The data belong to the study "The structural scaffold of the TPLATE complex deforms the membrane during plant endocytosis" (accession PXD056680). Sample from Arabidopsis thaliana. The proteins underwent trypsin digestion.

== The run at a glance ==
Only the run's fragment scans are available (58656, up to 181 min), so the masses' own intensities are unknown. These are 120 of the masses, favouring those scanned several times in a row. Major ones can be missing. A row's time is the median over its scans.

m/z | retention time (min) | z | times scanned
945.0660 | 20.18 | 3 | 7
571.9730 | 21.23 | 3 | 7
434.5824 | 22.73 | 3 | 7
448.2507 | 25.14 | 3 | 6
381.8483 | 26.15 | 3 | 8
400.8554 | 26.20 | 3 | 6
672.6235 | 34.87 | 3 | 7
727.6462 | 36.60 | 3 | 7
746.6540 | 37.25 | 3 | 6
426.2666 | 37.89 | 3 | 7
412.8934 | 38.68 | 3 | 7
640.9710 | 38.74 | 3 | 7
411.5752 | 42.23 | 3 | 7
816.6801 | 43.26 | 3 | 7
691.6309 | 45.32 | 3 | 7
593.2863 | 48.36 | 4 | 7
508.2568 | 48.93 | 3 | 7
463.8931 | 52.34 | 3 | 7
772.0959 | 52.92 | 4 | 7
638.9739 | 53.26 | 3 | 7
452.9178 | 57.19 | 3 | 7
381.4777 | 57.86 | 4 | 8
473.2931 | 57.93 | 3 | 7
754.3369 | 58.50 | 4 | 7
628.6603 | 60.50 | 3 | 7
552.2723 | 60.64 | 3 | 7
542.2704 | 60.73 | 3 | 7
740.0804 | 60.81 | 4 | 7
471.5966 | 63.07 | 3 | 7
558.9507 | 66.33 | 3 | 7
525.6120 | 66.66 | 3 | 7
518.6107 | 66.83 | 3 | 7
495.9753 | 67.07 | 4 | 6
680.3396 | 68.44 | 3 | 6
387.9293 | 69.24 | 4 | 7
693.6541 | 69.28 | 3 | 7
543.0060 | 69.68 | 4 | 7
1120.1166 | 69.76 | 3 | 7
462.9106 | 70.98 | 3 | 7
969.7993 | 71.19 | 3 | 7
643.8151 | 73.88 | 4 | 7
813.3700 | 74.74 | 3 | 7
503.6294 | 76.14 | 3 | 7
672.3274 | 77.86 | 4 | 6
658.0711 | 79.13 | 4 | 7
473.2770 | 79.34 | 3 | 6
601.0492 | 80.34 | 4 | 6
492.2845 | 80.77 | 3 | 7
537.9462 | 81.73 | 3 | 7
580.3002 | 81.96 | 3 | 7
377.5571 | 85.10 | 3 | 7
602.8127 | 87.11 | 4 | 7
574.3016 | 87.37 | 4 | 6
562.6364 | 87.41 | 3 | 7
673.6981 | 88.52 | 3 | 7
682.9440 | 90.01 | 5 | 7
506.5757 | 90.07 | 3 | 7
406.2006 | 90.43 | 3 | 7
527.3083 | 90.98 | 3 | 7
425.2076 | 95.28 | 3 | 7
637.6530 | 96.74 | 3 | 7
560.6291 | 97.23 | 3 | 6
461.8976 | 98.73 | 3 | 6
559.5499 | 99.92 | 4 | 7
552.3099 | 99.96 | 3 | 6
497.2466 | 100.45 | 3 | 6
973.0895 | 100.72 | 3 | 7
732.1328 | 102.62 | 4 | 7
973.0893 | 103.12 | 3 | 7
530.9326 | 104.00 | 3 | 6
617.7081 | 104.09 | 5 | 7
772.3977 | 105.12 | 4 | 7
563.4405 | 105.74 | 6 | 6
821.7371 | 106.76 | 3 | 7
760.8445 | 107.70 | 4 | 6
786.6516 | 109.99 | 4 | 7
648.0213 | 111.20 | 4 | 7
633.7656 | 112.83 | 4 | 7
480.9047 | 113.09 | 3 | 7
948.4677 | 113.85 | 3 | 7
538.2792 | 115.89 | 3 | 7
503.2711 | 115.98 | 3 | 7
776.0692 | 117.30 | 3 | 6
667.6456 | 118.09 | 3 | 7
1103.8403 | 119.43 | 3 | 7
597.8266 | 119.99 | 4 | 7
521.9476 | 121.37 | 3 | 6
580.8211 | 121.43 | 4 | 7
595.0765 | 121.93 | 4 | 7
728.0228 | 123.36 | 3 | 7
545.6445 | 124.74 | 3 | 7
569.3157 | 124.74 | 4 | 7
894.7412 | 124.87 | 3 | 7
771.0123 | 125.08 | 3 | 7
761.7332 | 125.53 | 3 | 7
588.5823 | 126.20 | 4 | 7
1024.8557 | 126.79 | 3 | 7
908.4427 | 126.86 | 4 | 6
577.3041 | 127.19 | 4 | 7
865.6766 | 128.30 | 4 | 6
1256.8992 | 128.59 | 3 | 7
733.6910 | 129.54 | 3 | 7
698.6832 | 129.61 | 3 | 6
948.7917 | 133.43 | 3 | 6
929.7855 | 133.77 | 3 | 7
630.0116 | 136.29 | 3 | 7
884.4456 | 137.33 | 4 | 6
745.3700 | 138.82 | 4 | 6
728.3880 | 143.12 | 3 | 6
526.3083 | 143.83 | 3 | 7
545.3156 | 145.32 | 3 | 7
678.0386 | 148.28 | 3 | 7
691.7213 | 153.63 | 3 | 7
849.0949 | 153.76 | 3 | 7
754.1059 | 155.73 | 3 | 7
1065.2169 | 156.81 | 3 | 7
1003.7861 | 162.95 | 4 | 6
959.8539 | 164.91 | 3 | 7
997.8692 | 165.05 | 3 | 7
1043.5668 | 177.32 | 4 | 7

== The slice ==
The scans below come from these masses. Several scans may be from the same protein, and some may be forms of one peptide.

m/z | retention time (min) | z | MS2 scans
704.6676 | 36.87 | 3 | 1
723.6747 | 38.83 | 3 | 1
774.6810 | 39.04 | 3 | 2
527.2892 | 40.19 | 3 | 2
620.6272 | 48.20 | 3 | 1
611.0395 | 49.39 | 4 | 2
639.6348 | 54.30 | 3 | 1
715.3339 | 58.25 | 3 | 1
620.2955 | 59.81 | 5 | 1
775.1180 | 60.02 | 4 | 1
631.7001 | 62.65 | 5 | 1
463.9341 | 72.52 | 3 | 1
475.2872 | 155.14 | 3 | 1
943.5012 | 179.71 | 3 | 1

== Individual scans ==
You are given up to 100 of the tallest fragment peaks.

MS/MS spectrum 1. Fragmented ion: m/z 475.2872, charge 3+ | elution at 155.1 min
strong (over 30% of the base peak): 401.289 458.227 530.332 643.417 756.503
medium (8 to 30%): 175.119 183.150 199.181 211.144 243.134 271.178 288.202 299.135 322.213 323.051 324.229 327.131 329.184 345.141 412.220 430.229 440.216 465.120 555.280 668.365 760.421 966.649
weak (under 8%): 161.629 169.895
Fragment annotation: 175.119 -> y1+ +R; 288.202 -> y2+ +L; 401.289 -> y3+ +L; 530.332 -> y4+ +E; 643.417 -> y5+ +I; 322.213 -> y5++; 756.503 -> y6+ +L; 966.649 -> y8+ +PL; 345.141 -> b4+; 458.227 -> b5+ +I; 555.280 -> b6+ +P; 668.365 -> b7+ +L; 271.178 -> y2-NH3+; 327.131 -> b4-H2O+; 440.216 -> b5-H2O+; 430.229 -> a5+; 183.150 -> int IP-CO; 211.144 -> int IP; 243.134 -> int IE; 324.229 -> int IPL; 329.184 -> int SGAI
Best candidate: ESGAIPLLIELLR
Reliability: 99%

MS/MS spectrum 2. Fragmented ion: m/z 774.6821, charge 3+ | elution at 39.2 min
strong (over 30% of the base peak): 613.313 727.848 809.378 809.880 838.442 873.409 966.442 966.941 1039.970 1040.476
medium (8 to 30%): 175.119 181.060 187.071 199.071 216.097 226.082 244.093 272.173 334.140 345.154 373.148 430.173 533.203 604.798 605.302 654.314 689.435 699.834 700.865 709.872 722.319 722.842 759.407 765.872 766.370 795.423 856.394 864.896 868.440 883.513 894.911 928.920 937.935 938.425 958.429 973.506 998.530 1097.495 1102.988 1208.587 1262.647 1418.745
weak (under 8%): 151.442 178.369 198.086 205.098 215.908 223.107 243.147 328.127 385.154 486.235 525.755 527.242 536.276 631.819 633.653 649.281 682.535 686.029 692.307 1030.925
Fragment annotation: 175.119 -> y1+ +R; 272.173 -> y2+ +P; 536.276 -> y9++; 613.313 -> y11++ +PG; 727.848 -> y13++ +GD[Carbamidomethyl]; 809.378 -> y14++ +Y; 873.409 -> y15++ +Q; 937.935 -> y16++ +E; 966.442 -> y17++ +G; 1039.970 -> y18++ +F; 244.093 -> b2+ +EN; 868.440 -> y8-NH3+; 1208.587 -> y11-NH3+; 604.798 -> y11-NH3++; 864.896 -> y15-NH3++; 928.920 -> y16-H2O++; 226.082 -> b2-H2O+; 373.148 -> b3-H2O+; 430.173 -> b4-H2O+; 216.097 -> a2+; 187.071 -> int GE; 205.098 -> int FG; 334.140 -> int FGE; 605.302 -> y11-NH3++ isotope; 809.880 -> y14++ isotope; 966.941 -> y17++ isotope; 1040.476 -> y18++ isotope
Best candidate: ENFGEQYGD[Carbamidomethyl]PGWGQSQGRPR
Reliability: 75%

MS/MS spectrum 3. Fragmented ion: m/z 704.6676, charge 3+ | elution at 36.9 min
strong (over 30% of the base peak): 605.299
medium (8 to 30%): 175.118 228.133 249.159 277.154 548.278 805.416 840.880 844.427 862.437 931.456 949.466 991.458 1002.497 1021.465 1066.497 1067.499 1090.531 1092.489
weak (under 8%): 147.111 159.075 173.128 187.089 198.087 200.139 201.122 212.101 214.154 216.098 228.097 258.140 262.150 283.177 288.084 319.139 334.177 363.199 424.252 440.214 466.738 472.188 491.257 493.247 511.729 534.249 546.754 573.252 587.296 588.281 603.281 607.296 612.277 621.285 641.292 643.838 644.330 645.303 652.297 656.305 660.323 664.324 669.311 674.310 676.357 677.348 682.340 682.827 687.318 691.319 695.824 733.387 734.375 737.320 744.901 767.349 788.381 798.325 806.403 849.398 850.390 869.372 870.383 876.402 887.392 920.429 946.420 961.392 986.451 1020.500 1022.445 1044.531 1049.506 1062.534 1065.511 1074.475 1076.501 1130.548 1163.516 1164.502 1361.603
Fragment annotation: 175.118 -> y1+ +R; 262.150 -> y2+ +S; 363.199 -> y3+ +T; 491.257 -> y4+ +Q; 548.278 -> y5+ +G; 605.299 -> y6+ +G; 805.416 -> y8+ +TV; 862.437 -> y9+ +G; 949.466 -> y10+ +S; 1020.500 -> y11+ +A; 277.154 -> b2+ +IY; 334.177 -> b3+ +G; 621.285 -> b6+ +GTE; 734.375 -> b7+ +L; 849.398 -> b8+ +D; 1092.489 -> b11+ +DGA; 1163.516 -> b12+ +A; 587.296 -> y6-H2O+; 588.281 -> y6-NH3+; 788.381 -> y8-NH3+; 844.427 -> y9-H2O+; 931.456 -> y10-H2O+; 1002.497 -> y11-H2O+; 1130.548 -> y13-H2O+; 1361.603 -> y15-NH3+; 603.281 -> b6-H2O+; 946.420 -> b9-H2O+; 1074.475 -> b11-H2O+; 249.159 -> a2+; 159.075 -> int GT; 173.128 -> int TV-CO; 198.087 -> int GGT-H2O; 201.122 -> int TV; 216.098 -> int GGT; 288.084 -> int DDG
Best candidate: IYGGTELDDGAASGTVGGQTSR
Reliability: 99%

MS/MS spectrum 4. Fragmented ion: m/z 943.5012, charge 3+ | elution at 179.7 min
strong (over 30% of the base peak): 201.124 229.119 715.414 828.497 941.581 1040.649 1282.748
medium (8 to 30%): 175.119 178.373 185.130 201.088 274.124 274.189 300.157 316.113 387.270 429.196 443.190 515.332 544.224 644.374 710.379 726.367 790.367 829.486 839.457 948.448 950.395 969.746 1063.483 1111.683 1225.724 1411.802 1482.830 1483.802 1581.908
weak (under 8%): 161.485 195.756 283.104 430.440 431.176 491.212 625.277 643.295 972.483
Fragment annotation: 175.119 -> y1+ +R; 274.189 -> y2+ +V; 387.270 -> y3+ +L; 515.332 -> y4+ +Q; 644.374 -> y5+ +E; 715.414 -> y6+ +A; 828.497 -> y7+ +I; 941.581 -> y8+ +L; 1040.649 -> y9+ +V; 1111.683 -> y10+ +A; 1225.724 -> y11+ +N; 1282.748 -> y12+ +G; 1411.802 -> y13+ +E; 1482.830 -> y14+ +A; 1581.908 -> y15+ +V; 229.119 -> b2+ +DI; 300.157 -> b3+ +A; 429.196 -> b4+ +E; 544.224 -> b5+ +D; 643.295 -> b6+ +V; 790.367 -> b7+ +F; 950.395 -> b8+ +C[Carbamidomethyl]; 1063.483 -> b9+ +I; 625.277 -> b6-H2O+; 201.124 -> a2+; 185.130 -> int IA; 201.088 -> int AE; 274.124 -> int C[Carbamidomethyl]I; 316.113 -> int AED; 491.212 -> int EDVF
Best candidate: DIAEDVFC[Carbamidomethyl]ILAVAEGNAVLIAEQLVR
Reliability: 99%

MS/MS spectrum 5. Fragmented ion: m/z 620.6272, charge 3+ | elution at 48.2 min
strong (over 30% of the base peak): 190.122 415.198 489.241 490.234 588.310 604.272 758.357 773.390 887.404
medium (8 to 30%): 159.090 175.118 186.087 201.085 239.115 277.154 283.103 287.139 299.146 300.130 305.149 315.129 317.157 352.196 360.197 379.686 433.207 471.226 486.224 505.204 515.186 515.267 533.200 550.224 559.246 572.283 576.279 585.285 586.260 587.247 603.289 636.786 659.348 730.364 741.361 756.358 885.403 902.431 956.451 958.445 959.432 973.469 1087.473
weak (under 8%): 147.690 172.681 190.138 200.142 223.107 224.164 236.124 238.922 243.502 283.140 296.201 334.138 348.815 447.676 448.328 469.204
Fragment annotation: 175.118 -> y1+ +R; 360.197 -> y3+ +NA; 489.241 -> y4+ +E; 588.310 -> y5+ +V; 659.348 -> y6+ +A; 773.390 -> y7+ +N; 902.431 -> y8+ +E; 973.469 -> y9+ +A; 239.115 -> b2+ +TH; 352.196 -> b3+ +L; 515.267 -> b4+ +Y; 572.283 -> b5+ +G; 758.357 -> b6+ +W; 379.686 -> b6++; 887.404 -> b7+ +E; 958.445 -> b8+ +A; 1087.473 -> b9+ +E; 636.786 -> b11++ +NA; 471.226 -> y4-H2O+; 756.358 -> y7-NH3+; 885.403 -> y8-NH3+; 956.451 -> y9-NH3+; 730.364 -> a6+; 186.087 -> int NA; 201.085 -> int EA; 277.154 -> int LY; 315.129 -> int AEN; 159.090 -> Imm-W
Best candidate: THLYGWEAENAVENAR
Reliability: 99%

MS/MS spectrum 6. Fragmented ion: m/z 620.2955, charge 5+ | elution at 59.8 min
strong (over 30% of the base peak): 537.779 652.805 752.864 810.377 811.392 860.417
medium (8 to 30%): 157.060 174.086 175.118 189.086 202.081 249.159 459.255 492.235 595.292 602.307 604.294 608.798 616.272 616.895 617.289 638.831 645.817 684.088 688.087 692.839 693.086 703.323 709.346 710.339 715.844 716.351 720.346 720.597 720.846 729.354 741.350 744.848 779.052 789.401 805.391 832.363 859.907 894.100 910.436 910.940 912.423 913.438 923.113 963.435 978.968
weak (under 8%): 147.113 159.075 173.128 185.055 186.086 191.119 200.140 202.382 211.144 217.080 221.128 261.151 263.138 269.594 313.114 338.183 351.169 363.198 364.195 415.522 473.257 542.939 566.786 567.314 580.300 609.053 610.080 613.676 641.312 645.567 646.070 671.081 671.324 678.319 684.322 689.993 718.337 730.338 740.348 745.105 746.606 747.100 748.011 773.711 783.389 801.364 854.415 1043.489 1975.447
Fragment annotation: 175.118 -> y1+ +R; 363.198 -> y3+ +TS; 492.235 -> y4+ +E; 789.401 -> y7+ +PSI; 473.257 -> y8++ +R; 537.779 -> y9++ +E; 595.292 -> y10++ +D; 652.805 -> y11++ +D; 709.346 -> y12++ +L; 752.864 -> y13++ +S; 810.377 -> y14++ +D; 859.907 -> y15++ +V; 910.436 -> y16++ +T; 978.968 -> y17++ +H; 741.350 -> y19+++ +HQ; 779.052 -> y20+++ +L; 811.392 -> y21+++ +P; 860.417 -> y22+++ +F; 894.100 -> y23+++ +T; 923.113 -> y24+++ +S; 202.081 -> b2+ +NS; 912.423 -> b24+++; 801.364 -> y14-H2O++; 185.055 -> b2-NH3+; 313.114 -> b3-H2O+; 832.363 -> b15-NH3++; 174.086 -> a2+; 616.895 -> precursor-NH3^5; 189.086 -> int ST; 217.080 -> int SE; 338.183 -> int HTV; 910.940 -> y16++ isotope
Best candidate: NSESTFPLHQHTVDSLDDERPSIETSR
Reliability: 99%
Probably co-isolated: LPQDLSEEIEEDPTGGK, 3+, precursor 619.63. Ions: 147.113 -> y1+; 211.144 -> b2+; 459.255 -> y5+; 567.314 -> b5+; 703.323 -> y7+; 783.389 -> b7+

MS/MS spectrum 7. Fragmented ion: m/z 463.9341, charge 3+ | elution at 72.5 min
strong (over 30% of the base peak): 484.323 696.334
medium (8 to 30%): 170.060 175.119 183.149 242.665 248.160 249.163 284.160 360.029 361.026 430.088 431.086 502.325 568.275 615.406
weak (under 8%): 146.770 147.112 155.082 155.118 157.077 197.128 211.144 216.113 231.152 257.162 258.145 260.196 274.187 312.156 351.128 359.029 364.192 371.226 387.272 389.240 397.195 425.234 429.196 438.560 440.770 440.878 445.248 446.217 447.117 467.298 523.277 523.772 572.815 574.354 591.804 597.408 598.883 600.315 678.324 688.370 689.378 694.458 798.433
Fragment annotation: 175.119 -> y1+ +R; 274.187 -> y2+ +V; 387.272 -> y3+ +L; 484.323 -> y4+ +P; 242.665 -> y4++; 597.408 -> y5+ +L; 694.458 -> y6+ +P; 258.145 -> b2+ +KE; 568.275 -> b4+ +YF; 696.334 -> b6+ +AG; 397.195 -> b7++ +P; 257.162 -> y2-NH3+; 467.298 -> y4-NH3+; 678.324 -> b6-H2O+; 155.082 -> int GP; 183.149 -> int PL-CO; 211.144 -> int PL
Best candidate: KEYFAGPLPLVR
Reliability: 99%

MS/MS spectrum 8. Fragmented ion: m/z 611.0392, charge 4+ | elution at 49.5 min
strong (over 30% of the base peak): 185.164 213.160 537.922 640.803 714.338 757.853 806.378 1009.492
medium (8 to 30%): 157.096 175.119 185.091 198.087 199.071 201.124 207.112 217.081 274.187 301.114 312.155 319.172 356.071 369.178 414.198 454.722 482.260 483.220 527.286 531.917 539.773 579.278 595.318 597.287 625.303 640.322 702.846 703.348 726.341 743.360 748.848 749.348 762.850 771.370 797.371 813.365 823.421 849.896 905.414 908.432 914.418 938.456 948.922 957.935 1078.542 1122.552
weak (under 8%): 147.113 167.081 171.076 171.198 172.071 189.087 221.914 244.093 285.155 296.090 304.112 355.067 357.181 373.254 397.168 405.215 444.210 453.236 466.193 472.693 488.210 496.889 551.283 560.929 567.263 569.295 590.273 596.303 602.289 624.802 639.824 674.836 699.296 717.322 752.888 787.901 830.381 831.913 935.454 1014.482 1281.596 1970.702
Fragment annotation: 175.119 -> y1+ +R; 274.187 -> y2+ +V; 771.370 -> y6+; 908.432 -> y7+ +H; 454.722 -> y7++; 1078.542 -> y9+ +GL; 539.773 -> y9++; 597.287 -> y10++ +D; 640.803 -> y11++ +S; 714.338 -> y12++ +F; 757.853 -> y13++ +S; 806.378 -> y14++ +P; 537.922 -> y14+++; 849.896 -> y15++ +S; 914.418 -> y16++ +E; 957.935 -> y17++ +S; 285.155 -> b3+ +LGN; 414.198 -> b4+ +E; 527.286 -> b5+ +L; 743.360 -> b7+ +SE; 830.381 -> b8+ +S; 1014.482 -> b10+ +PS; 748.848 -> y13-H2O++; 749.348 -> y13-NH3++; 797.371 -> y14-H2O++; 905.414 -> y16-H2O++; 948.922 -> y17-H2O++; 397.168 -> b4-NH3+; 596.303 -> b6-H2O+; 726.341 -> b7-NH3+; 813.365 -> b8-NH3+; 157.096 -> int SP-CO; 167.081 -> int SP-H2O; 172.071 -> int GN; 185.091 -> int SP; 189.087 -> int SE-CO; 199.071 -> int SE-H2O; 201.124 -> int LS; 217.081 -> int SE; 244.093 -> int NE; 301.114 -> int GNE; 304.112 -> int SES; 444.210 -> int NELS
Best candidate: LGNELSESPSFSDGLHSSEH[Carbamidomethyl]VR
Reliability: 55%
Close rivals: LGNELSESPSFSDGLHSSE[Carbamidomethyl]HVR, probability 15%
The fragments leave the site open.

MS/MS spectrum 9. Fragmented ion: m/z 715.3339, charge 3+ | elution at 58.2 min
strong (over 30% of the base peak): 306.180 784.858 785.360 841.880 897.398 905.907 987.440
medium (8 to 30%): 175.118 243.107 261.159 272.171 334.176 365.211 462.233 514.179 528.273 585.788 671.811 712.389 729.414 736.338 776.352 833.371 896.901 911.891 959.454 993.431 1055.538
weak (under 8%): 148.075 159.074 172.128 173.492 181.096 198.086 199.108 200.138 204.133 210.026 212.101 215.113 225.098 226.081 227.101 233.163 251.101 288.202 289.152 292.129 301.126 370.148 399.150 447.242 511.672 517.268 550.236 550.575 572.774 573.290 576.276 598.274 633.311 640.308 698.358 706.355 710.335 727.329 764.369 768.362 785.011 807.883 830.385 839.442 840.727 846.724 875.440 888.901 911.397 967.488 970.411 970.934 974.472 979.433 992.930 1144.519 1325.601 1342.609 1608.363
Fragment annotation: 175.118 -> y1+ +R; 272.171 -> y2+ +P; 729.414 -> y6+; 365.211 -> y6++; 1055.538 -> y8+ +YY; 528.273 -> y8++; 585.788 -> y9++ +D; 1342.609 -> y11+ +GD; 671.811 -> y11++; 736.338 -> y12++ +E; 784.858 -> y13++ +P; 841.880 -> y14++ +N; 905.907 -> y15++ +Q; 987.440 -> y16++ +Y; 334.176 -> b2+ +[Carbamidomethyl]-LY; 462.233 -> b3+ +Q; 576.276 -> b4+ +N; 712.389 -> y6-NH3+; 1325.601 -> y11-NH3+; 727.329 -> y12-H2O++; 776.352 -> y13-NH3++; 833.371 -> y14-NH3++; 896.901 -> y15-H2O++; 897.398 -> y15-NH3++; 306.180 -> a2+; 199.108 -> int PE-CO; 212.101 -> int NP; 215.113 -> int QN-CO; 227.101 -> int PE; 243.107 -> int QN; 292.129 -> int YQ; 399.150 -> int PEGD; 514.179 -> int PEGDD; 785.360 -> y13++ isotope
Best candidate: [Carbamidomethyl]-LYQNPEGDDYYPFGRPR
Reliability: 85%

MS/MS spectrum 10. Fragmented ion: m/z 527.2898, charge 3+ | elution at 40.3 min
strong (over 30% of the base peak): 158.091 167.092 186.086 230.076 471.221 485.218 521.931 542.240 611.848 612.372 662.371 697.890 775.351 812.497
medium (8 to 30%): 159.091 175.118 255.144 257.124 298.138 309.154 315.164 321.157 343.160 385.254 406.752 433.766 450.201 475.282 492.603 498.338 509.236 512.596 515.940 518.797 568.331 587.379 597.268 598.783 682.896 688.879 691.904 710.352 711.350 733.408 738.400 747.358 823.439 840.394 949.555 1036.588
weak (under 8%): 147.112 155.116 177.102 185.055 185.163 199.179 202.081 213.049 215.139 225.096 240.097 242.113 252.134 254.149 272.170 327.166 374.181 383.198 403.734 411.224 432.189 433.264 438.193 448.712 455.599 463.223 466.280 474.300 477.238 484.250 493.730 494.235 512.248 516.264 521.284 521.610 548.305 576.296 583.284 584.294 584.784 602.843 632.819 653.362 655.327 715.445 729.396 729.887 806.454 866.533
Fragment annotation: 175.118 -> y1+ +R; 474.300 -> y4+ +SVL; 715.445 -> y6+ +QL; 812.497 -> y7+ +P; 406.752 -> y7++; 949.555 -> y8+ +H; 475.282 -> y8++; 1036.588 -> y9+ +S; 518.797 -> y9++; 568.331 -> y10++ +V; 611.848 -> y11++ +S; 662.371 -> y12++ +T; 697.890 -> y13++ +A; 733.408 -> y14++ +A; 186.086 -> b2+ +NA; 257.124 -> b3+ +A; 466.280 -> y8-H2O++; 602.843 -> y11-H2O++; 653.362 -> y12-H2O++; 688.879 -> y13-H2O++; 240.097 -> b3-NH3+; 158.091 -> a2+; 521.284 -> precursor-H2O+++; 521.610 -> precursor-NH3+++
Best candidate: NAATSVSHPQLSVLR
Reliability: 99%

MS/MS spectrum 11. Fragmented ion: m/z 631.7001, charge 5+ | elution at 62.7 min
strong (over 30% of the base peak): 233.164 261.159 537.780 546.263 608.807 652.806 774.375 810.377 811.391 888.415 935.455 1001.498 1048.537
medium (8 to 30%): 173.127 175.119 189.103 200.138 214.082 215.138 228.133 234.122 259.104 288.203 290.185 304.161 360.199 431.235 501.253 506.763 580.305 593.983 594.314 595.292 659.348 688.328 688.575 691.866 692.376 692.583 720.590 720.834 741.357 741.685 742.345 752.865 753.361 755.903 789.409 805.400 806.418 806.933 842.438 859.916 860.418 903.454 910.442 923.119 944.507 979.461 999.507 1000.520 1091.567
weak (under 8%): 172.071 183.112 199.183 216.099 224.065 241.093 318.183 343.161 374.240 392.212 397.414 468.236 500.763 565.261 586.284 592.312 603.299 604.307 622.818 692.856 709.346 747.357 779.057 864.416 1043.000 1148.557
Relative to scan 6, the neutral mass is about 57.02 Da heavier. Shared peaks include that scan's y14++, y15++, y16++, y19+++, y20+++, y21+++, y22+++ and y24+++. Moved by the same mass: that scan's b2+ to 259.104.
Fragment annotation: 175.119 -> y1+ +R; 789.409 -> y7+; 537.780 -> y9++ +ER; 595.292 -> y10++ +D; 652.806 -> y11++ +D; 709.346 -> y12++ +L; 752.865 -> y13++ +S; 810.377 -> y14++ +D; 859.916 -> y15++ +V; 910.442 -> y16++ +T; 1043.000 -> y18++ +QH; 741.357 -> y19+++ +H; 779.057 -> y20+++ +L; 811.391 -> y21+++ +P; 860.418 -> y22+++ +F; 923.119 -> y24+++ +ST; 172.071 -> b1+ +[Carbamidomethyl]-N; 259.104 -> b2+ +S; 888.415 -> b23+++; 586.284 -> y10-H2O++; 241.093 -> b2-H2O+; 741.685 -> y19+++ isotope; 753.361 -> y13++ isotope
Best candidate: [Carbamidomethyl]-NSESTFPLHQHTVDSLDDERPSIETSR
Reliability: 75%

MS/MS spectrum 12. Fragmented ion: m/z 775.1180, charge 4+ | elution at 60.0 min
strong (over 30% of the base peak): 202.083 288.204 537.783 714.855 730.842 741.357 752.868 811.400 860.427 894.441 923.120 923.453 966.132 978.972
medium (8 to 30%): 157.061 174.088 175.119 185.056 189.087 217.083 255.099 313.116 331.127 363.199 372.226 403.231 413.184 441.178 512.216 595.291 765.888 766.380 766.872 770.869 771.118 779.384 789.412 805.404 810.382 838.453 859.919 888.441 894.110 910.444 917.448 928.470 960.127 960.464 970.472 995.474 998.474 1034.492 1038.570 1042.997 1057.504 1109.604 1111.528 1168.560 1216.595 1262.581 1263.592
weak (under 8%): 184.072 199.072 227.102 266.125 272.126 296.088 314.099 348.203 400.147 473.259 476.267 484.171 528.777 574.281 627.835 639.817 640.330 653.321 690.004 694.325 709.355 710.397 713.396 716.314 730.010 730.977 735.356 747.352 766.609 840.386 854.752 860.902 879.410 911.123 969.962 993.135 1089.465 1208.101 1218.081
The same neutral mass as scan 6, at another charge and at about the same time. Recurring here: scan 6's y15++, y16++, y17++, y19+++, y21+++, y22+++, y23+++ and y24+++.
Fragment annotation: 175.119 -> y1+ +R; 363.199 -> y3+ +TS; 789.412 -> y7+; 473.259 -> y8++ +R; 537.783 -> y9++ +E; 595.291 -> y10++ +D; 709.355 -> y12++ +LD; 752.868 -> y13++ +S; 810.382 -> y14++ +D; 859.919 -> y15++ +V; 910.444 -> y16++ +T; 978.972 -> y17++ +H; 1042.997 -> y18++ +Q; 1111.528 -> y19++ +H; 741.357 -> y19+++; 1216.595 -> y21++ +PL; 811.400 -> y21+++; 860.427 -> y22+++ +F; 894.110 -> y23+++ +T; 923.120 -> y24+++ +S; 966.132 -> y25+++ +E; 202.083 -> b2+ +NS; 331.127 -> b3+ +E; 528.777 -> y9-H2O++; 969.962 -> y17-H2O++; 1034.492 -> y18-NH3++; 184.072 -> b2-H2O+; 185.056 -> b2-NH3+; 313.116 -> b3-H2O+; 314.099 -> b3-NH3+; 400.147 -> b4-H2O+; 995.474 -> b9-H2O+; 174.088 -> a2+; 770.869 -> precursor-NH3++++; 189.087 -> int ST; 199.072 -> int SE-H2O; 217.083 -> int SE; 266.125 -> int HQ; 348.203 -> int PLH; 476.267 -> int PLHQ; 771.118 -> precursor-NH3++++ isotope; 894.441 -> y23+++ isotope; 923.453 -> y24+++ isotope; 970.472 -> y17-H2O++ isotope
Best candidate: NSESTFPLHQHTVDSLDDERPSIETSR
Reliability: 99%

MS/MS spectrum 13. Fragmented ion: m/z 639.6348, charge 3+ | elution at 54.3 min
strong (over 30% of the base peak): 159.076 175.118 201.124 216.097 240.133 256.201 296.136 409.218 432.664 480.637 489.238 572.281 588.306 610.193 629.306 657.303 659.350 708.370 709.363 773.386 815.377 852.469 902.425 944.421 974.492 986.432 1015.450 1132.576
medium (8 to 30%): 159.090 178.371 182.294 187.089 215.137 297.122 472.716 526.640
Relative to scan 5, this peptide measures about 57.02 Da heavier. Recurring here: scan 5's y1+, y4+, y5+, y6+, y7+ and y8+. Shifted by that mass: that scan's b2+ to 296.136, b3+ to 409.218, b4+ to 572.281, b5+ to 629.306, b6+ to 815.377.
Fragment annotation: 175.118 -> y1+ +R; 489.238 -> y4+ +ENA; 588.306 -> y5+ +V; 659.350 -> y6+ +A; 773.386 -> y7+ +N; 902.425 -> y8+ +E; 159.076 -> b1+ +[Carbamidomethyl]-T; 296.136 -> b2+ +H; 409.218 -> b3+ +L; 572.281 -> b4+ +Y; 629.306 -> b5+ +G; 815.377 -> b6+ +W; 944.421 -> b7+ +E; 472.716 -> b7++; 1015.450 -> b8+ +A; 159.090 -> Imm-W
Best candidate: [Carbamidomethyl]-THLYGWEAENAVENAR
Reliability: 65%
Close rivals: TH[Carbamidomethyl]LYGWEAENAVENAR, probability 20%
The fragments leave the site open.

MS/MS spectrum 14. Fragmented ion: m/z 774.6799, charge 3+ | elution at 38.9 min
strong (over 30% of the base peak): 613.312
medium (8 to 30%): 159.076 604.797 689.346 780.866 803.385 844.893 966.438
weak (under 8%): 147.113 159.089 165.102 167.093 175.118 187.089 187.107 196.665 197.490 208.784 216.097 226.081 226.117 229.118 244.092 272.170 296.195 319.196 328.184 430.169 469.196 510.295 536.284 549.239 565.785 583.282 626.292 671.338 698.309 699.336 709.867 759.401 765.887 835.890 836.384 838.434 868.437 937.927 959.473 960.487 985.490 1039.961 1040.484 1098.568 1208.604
Fragment annotation: 175.118 -> y1+ +R; 272.170 -> y2+ +P; 613.312 -> y11++; 699.336 -> y13++ +GD; 780.866 -> y14++ +Y; 844.893 -> y15++ +Q; 937.927 -> y16++ +E[Carbamidomethyl]; 966.438 -> y17++ +G; 1039.961 -> y18++ +F; 244.092 -> b2+ +EN; 868.437 -> y8-NH3+; 1208.604 -> y11-NH3+; 604.797 -> y11-NH3++; 835.890 -> y15-H2O++; 836.384 -> y15-NH3++; 226.081 -> b2-H2O+; 430.169 -> b4-H2O+; 216.097 -> a2+; 159.089 -> Imm-W
Best candidate: ENFGE[Carbamidomethyl]QYGDPGWGQSQGRPR
Reliability: 90%

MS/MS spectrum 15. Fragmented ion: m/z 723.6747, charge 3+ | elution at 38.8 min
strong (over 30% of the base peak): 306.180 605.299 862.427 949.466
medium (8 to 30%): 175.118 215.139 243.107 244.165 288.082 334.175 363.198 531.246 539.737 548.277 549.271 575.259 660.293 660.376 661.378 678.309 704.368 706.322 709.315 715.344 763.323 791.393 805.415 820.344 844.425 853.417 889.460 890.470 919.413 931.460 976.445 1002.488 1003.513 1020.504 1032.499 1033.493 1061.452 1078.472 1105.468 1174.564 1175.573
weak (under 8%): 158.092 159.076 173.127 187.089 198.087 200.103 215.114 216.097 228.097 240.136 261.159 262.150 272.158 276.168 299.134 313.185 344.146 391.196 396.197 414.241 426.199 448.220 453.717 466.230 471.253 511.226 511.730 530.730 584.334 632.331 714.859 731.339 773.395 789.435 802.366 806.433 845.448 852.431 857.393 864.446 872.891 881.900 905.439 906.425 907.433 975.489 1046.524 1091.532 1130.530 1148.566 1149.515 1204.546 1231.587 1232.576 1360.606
Against scan 3, the neutral mass is about 57.02 Da heavier. Shared peaks include scan 3's y2+, y3+, y5+, y6+, y8+, y9+, y10+ and y11+. Shifted by that mass: that scan's b2+ to 334.175, b3+ to 391.196, b6+ to 678.309, b7+ to 791.393, b8+ to 906.425.
Fragment annotation: 175.118 -> y1+ +R; 262.150 -> y2+ +S; 363.198 -> y3+ +T; 548.277 -> y5+ +GQ; 605.299 -> y6+ +G; 704.368 -> y7+ +V; 805.415 -> y8+ +T; 862.427 -> y9+ +G; 949.466 -> y10+ +S; 1020.504 -> y11+ +A; 1091.532 -> y12+ +A; 1148.566 -> y13+ +G; 334.175 -> b2+ +[Carbamidomethyl]-IY; 391.196 -> b3+ +G; 448.220 -> b4+ +G; 549.271 -> b5+ +T; 678.309 -> b6+ +E; 791.393 -> b7+ +L; 906.425 -> b8+ +D; 1078.472 -> b10+ +DG; 1149.515 -> b11+ +A; 158.092 -> y1-NH3+; 844.425 -> y9-H2O+; 931.460 -> y10-H2O+; 466.230 -> y10-H2O++; 1002.488 -> y11-H2O+; 1360.606 -> y15-H2O+; 802.366 -> y17-NH3++; 660.293 -> b6-H2O+; 306.180 -> a2+; 159.076 -> int GT; 198.087 -> int GGT-H2O; 200.103 -> int GAA; 216.097 -> int GGT; 243.107 -> int GGQ; 288.082 -> int DDG; 344.146 -> int LDD
Best candidate: [Carbamidomethyl]-IYGGTELDDGAASGTVGGQTSR
Reliability: 60%

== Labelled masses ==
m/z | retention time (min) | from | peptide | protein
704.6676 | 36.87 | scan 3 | IYGGTELDDGAASGTVGGQTSR | Uncharacterized protein (A0A178V8C7)
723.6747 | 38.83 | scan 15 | [Carbamidomethyl]-IYGGTELDDGAASGTVGGQTSR (uncertain) | Uncharacterized protein (A0A178V8C7), if the peptide is right
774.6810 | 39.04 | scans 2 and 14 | ENFGE[Carbamidomethyl]QYGDPGWGQSQGRPR | Uncharacterized protein (A0A178V8C7)
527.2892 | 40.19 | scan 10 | NAATSVSHPQLSVLR | Uncharacterized protein (A0A178V8C7)
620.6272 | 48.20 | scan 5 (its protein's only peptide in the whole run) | THLYGWEAENAVENAR | NIFS1 (rests on one peptide)
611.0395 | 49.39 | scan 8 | LGNELSESPSFSDGLHSSEH[Carbamidomethyl]VR (uncertain) | Uncharacterized protein (A0A178V8C7), if the peptide is right
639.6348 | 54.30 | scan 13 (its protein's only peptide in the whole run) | [Carbamidomethyl]-THLYGWEAENAVENAR (site uncertain) | NIFS1 (rests on one peptide)
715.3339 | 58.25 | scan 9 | [Carbamidomethyl]-LYQNPEGDDYYPFGRPR | Uncharacterized protein (A0A178V8C7)
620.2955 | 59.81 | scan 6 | NSESTFPLHQHTVDSLDDERPSIETSR | Uncharacterized protein (A0A178V8C7)
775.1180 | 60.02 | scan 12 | NSESTFPLHQHTVDSLDDERPSIETSR | Uncharacterized protein (A0A178V8C7)
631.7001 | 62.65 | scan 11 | [Carbamidomethyl]-NSESTFPLHQHTVDSLDDERPSIETSR (uncertain) | Uncharacterized protein (A0A178V8C7), if the peptide is right
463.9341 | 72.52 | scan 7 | KEYFAGPLPLVR | Uncharacterized protein (A0A178V8C7)
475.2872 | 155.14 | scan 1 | ESGAIPLLIELLR | hypothetical protein (A0A5S9XEF5)
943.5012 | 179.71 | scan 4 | DIAEDVFC[Carbamidomethyl]ILAVAEGNAVLIAEQLVR | hypothetical protein (A0A5S9XEF5)

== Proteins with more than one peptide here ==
- Scans 1 and 4: 2 peptides of hypothetical protein (AT9943_LOCUS11549, A0A5S9XEF5). These scans cover residues 293-318 and 350-362 of its 475 residues.
- Scans 3, 6, 7, 9, 10, 12 and 14: 6 peptides of Uncharacterized protein (AXX17_At3g44550, A0A178V8C7). These scans cover residues 266-277, 777-796, 807-823, 1053-1079, 1281-1295 and 1802-1823 of its 2221 residues. Scans 2, 8, 11 and 15 may belong here too.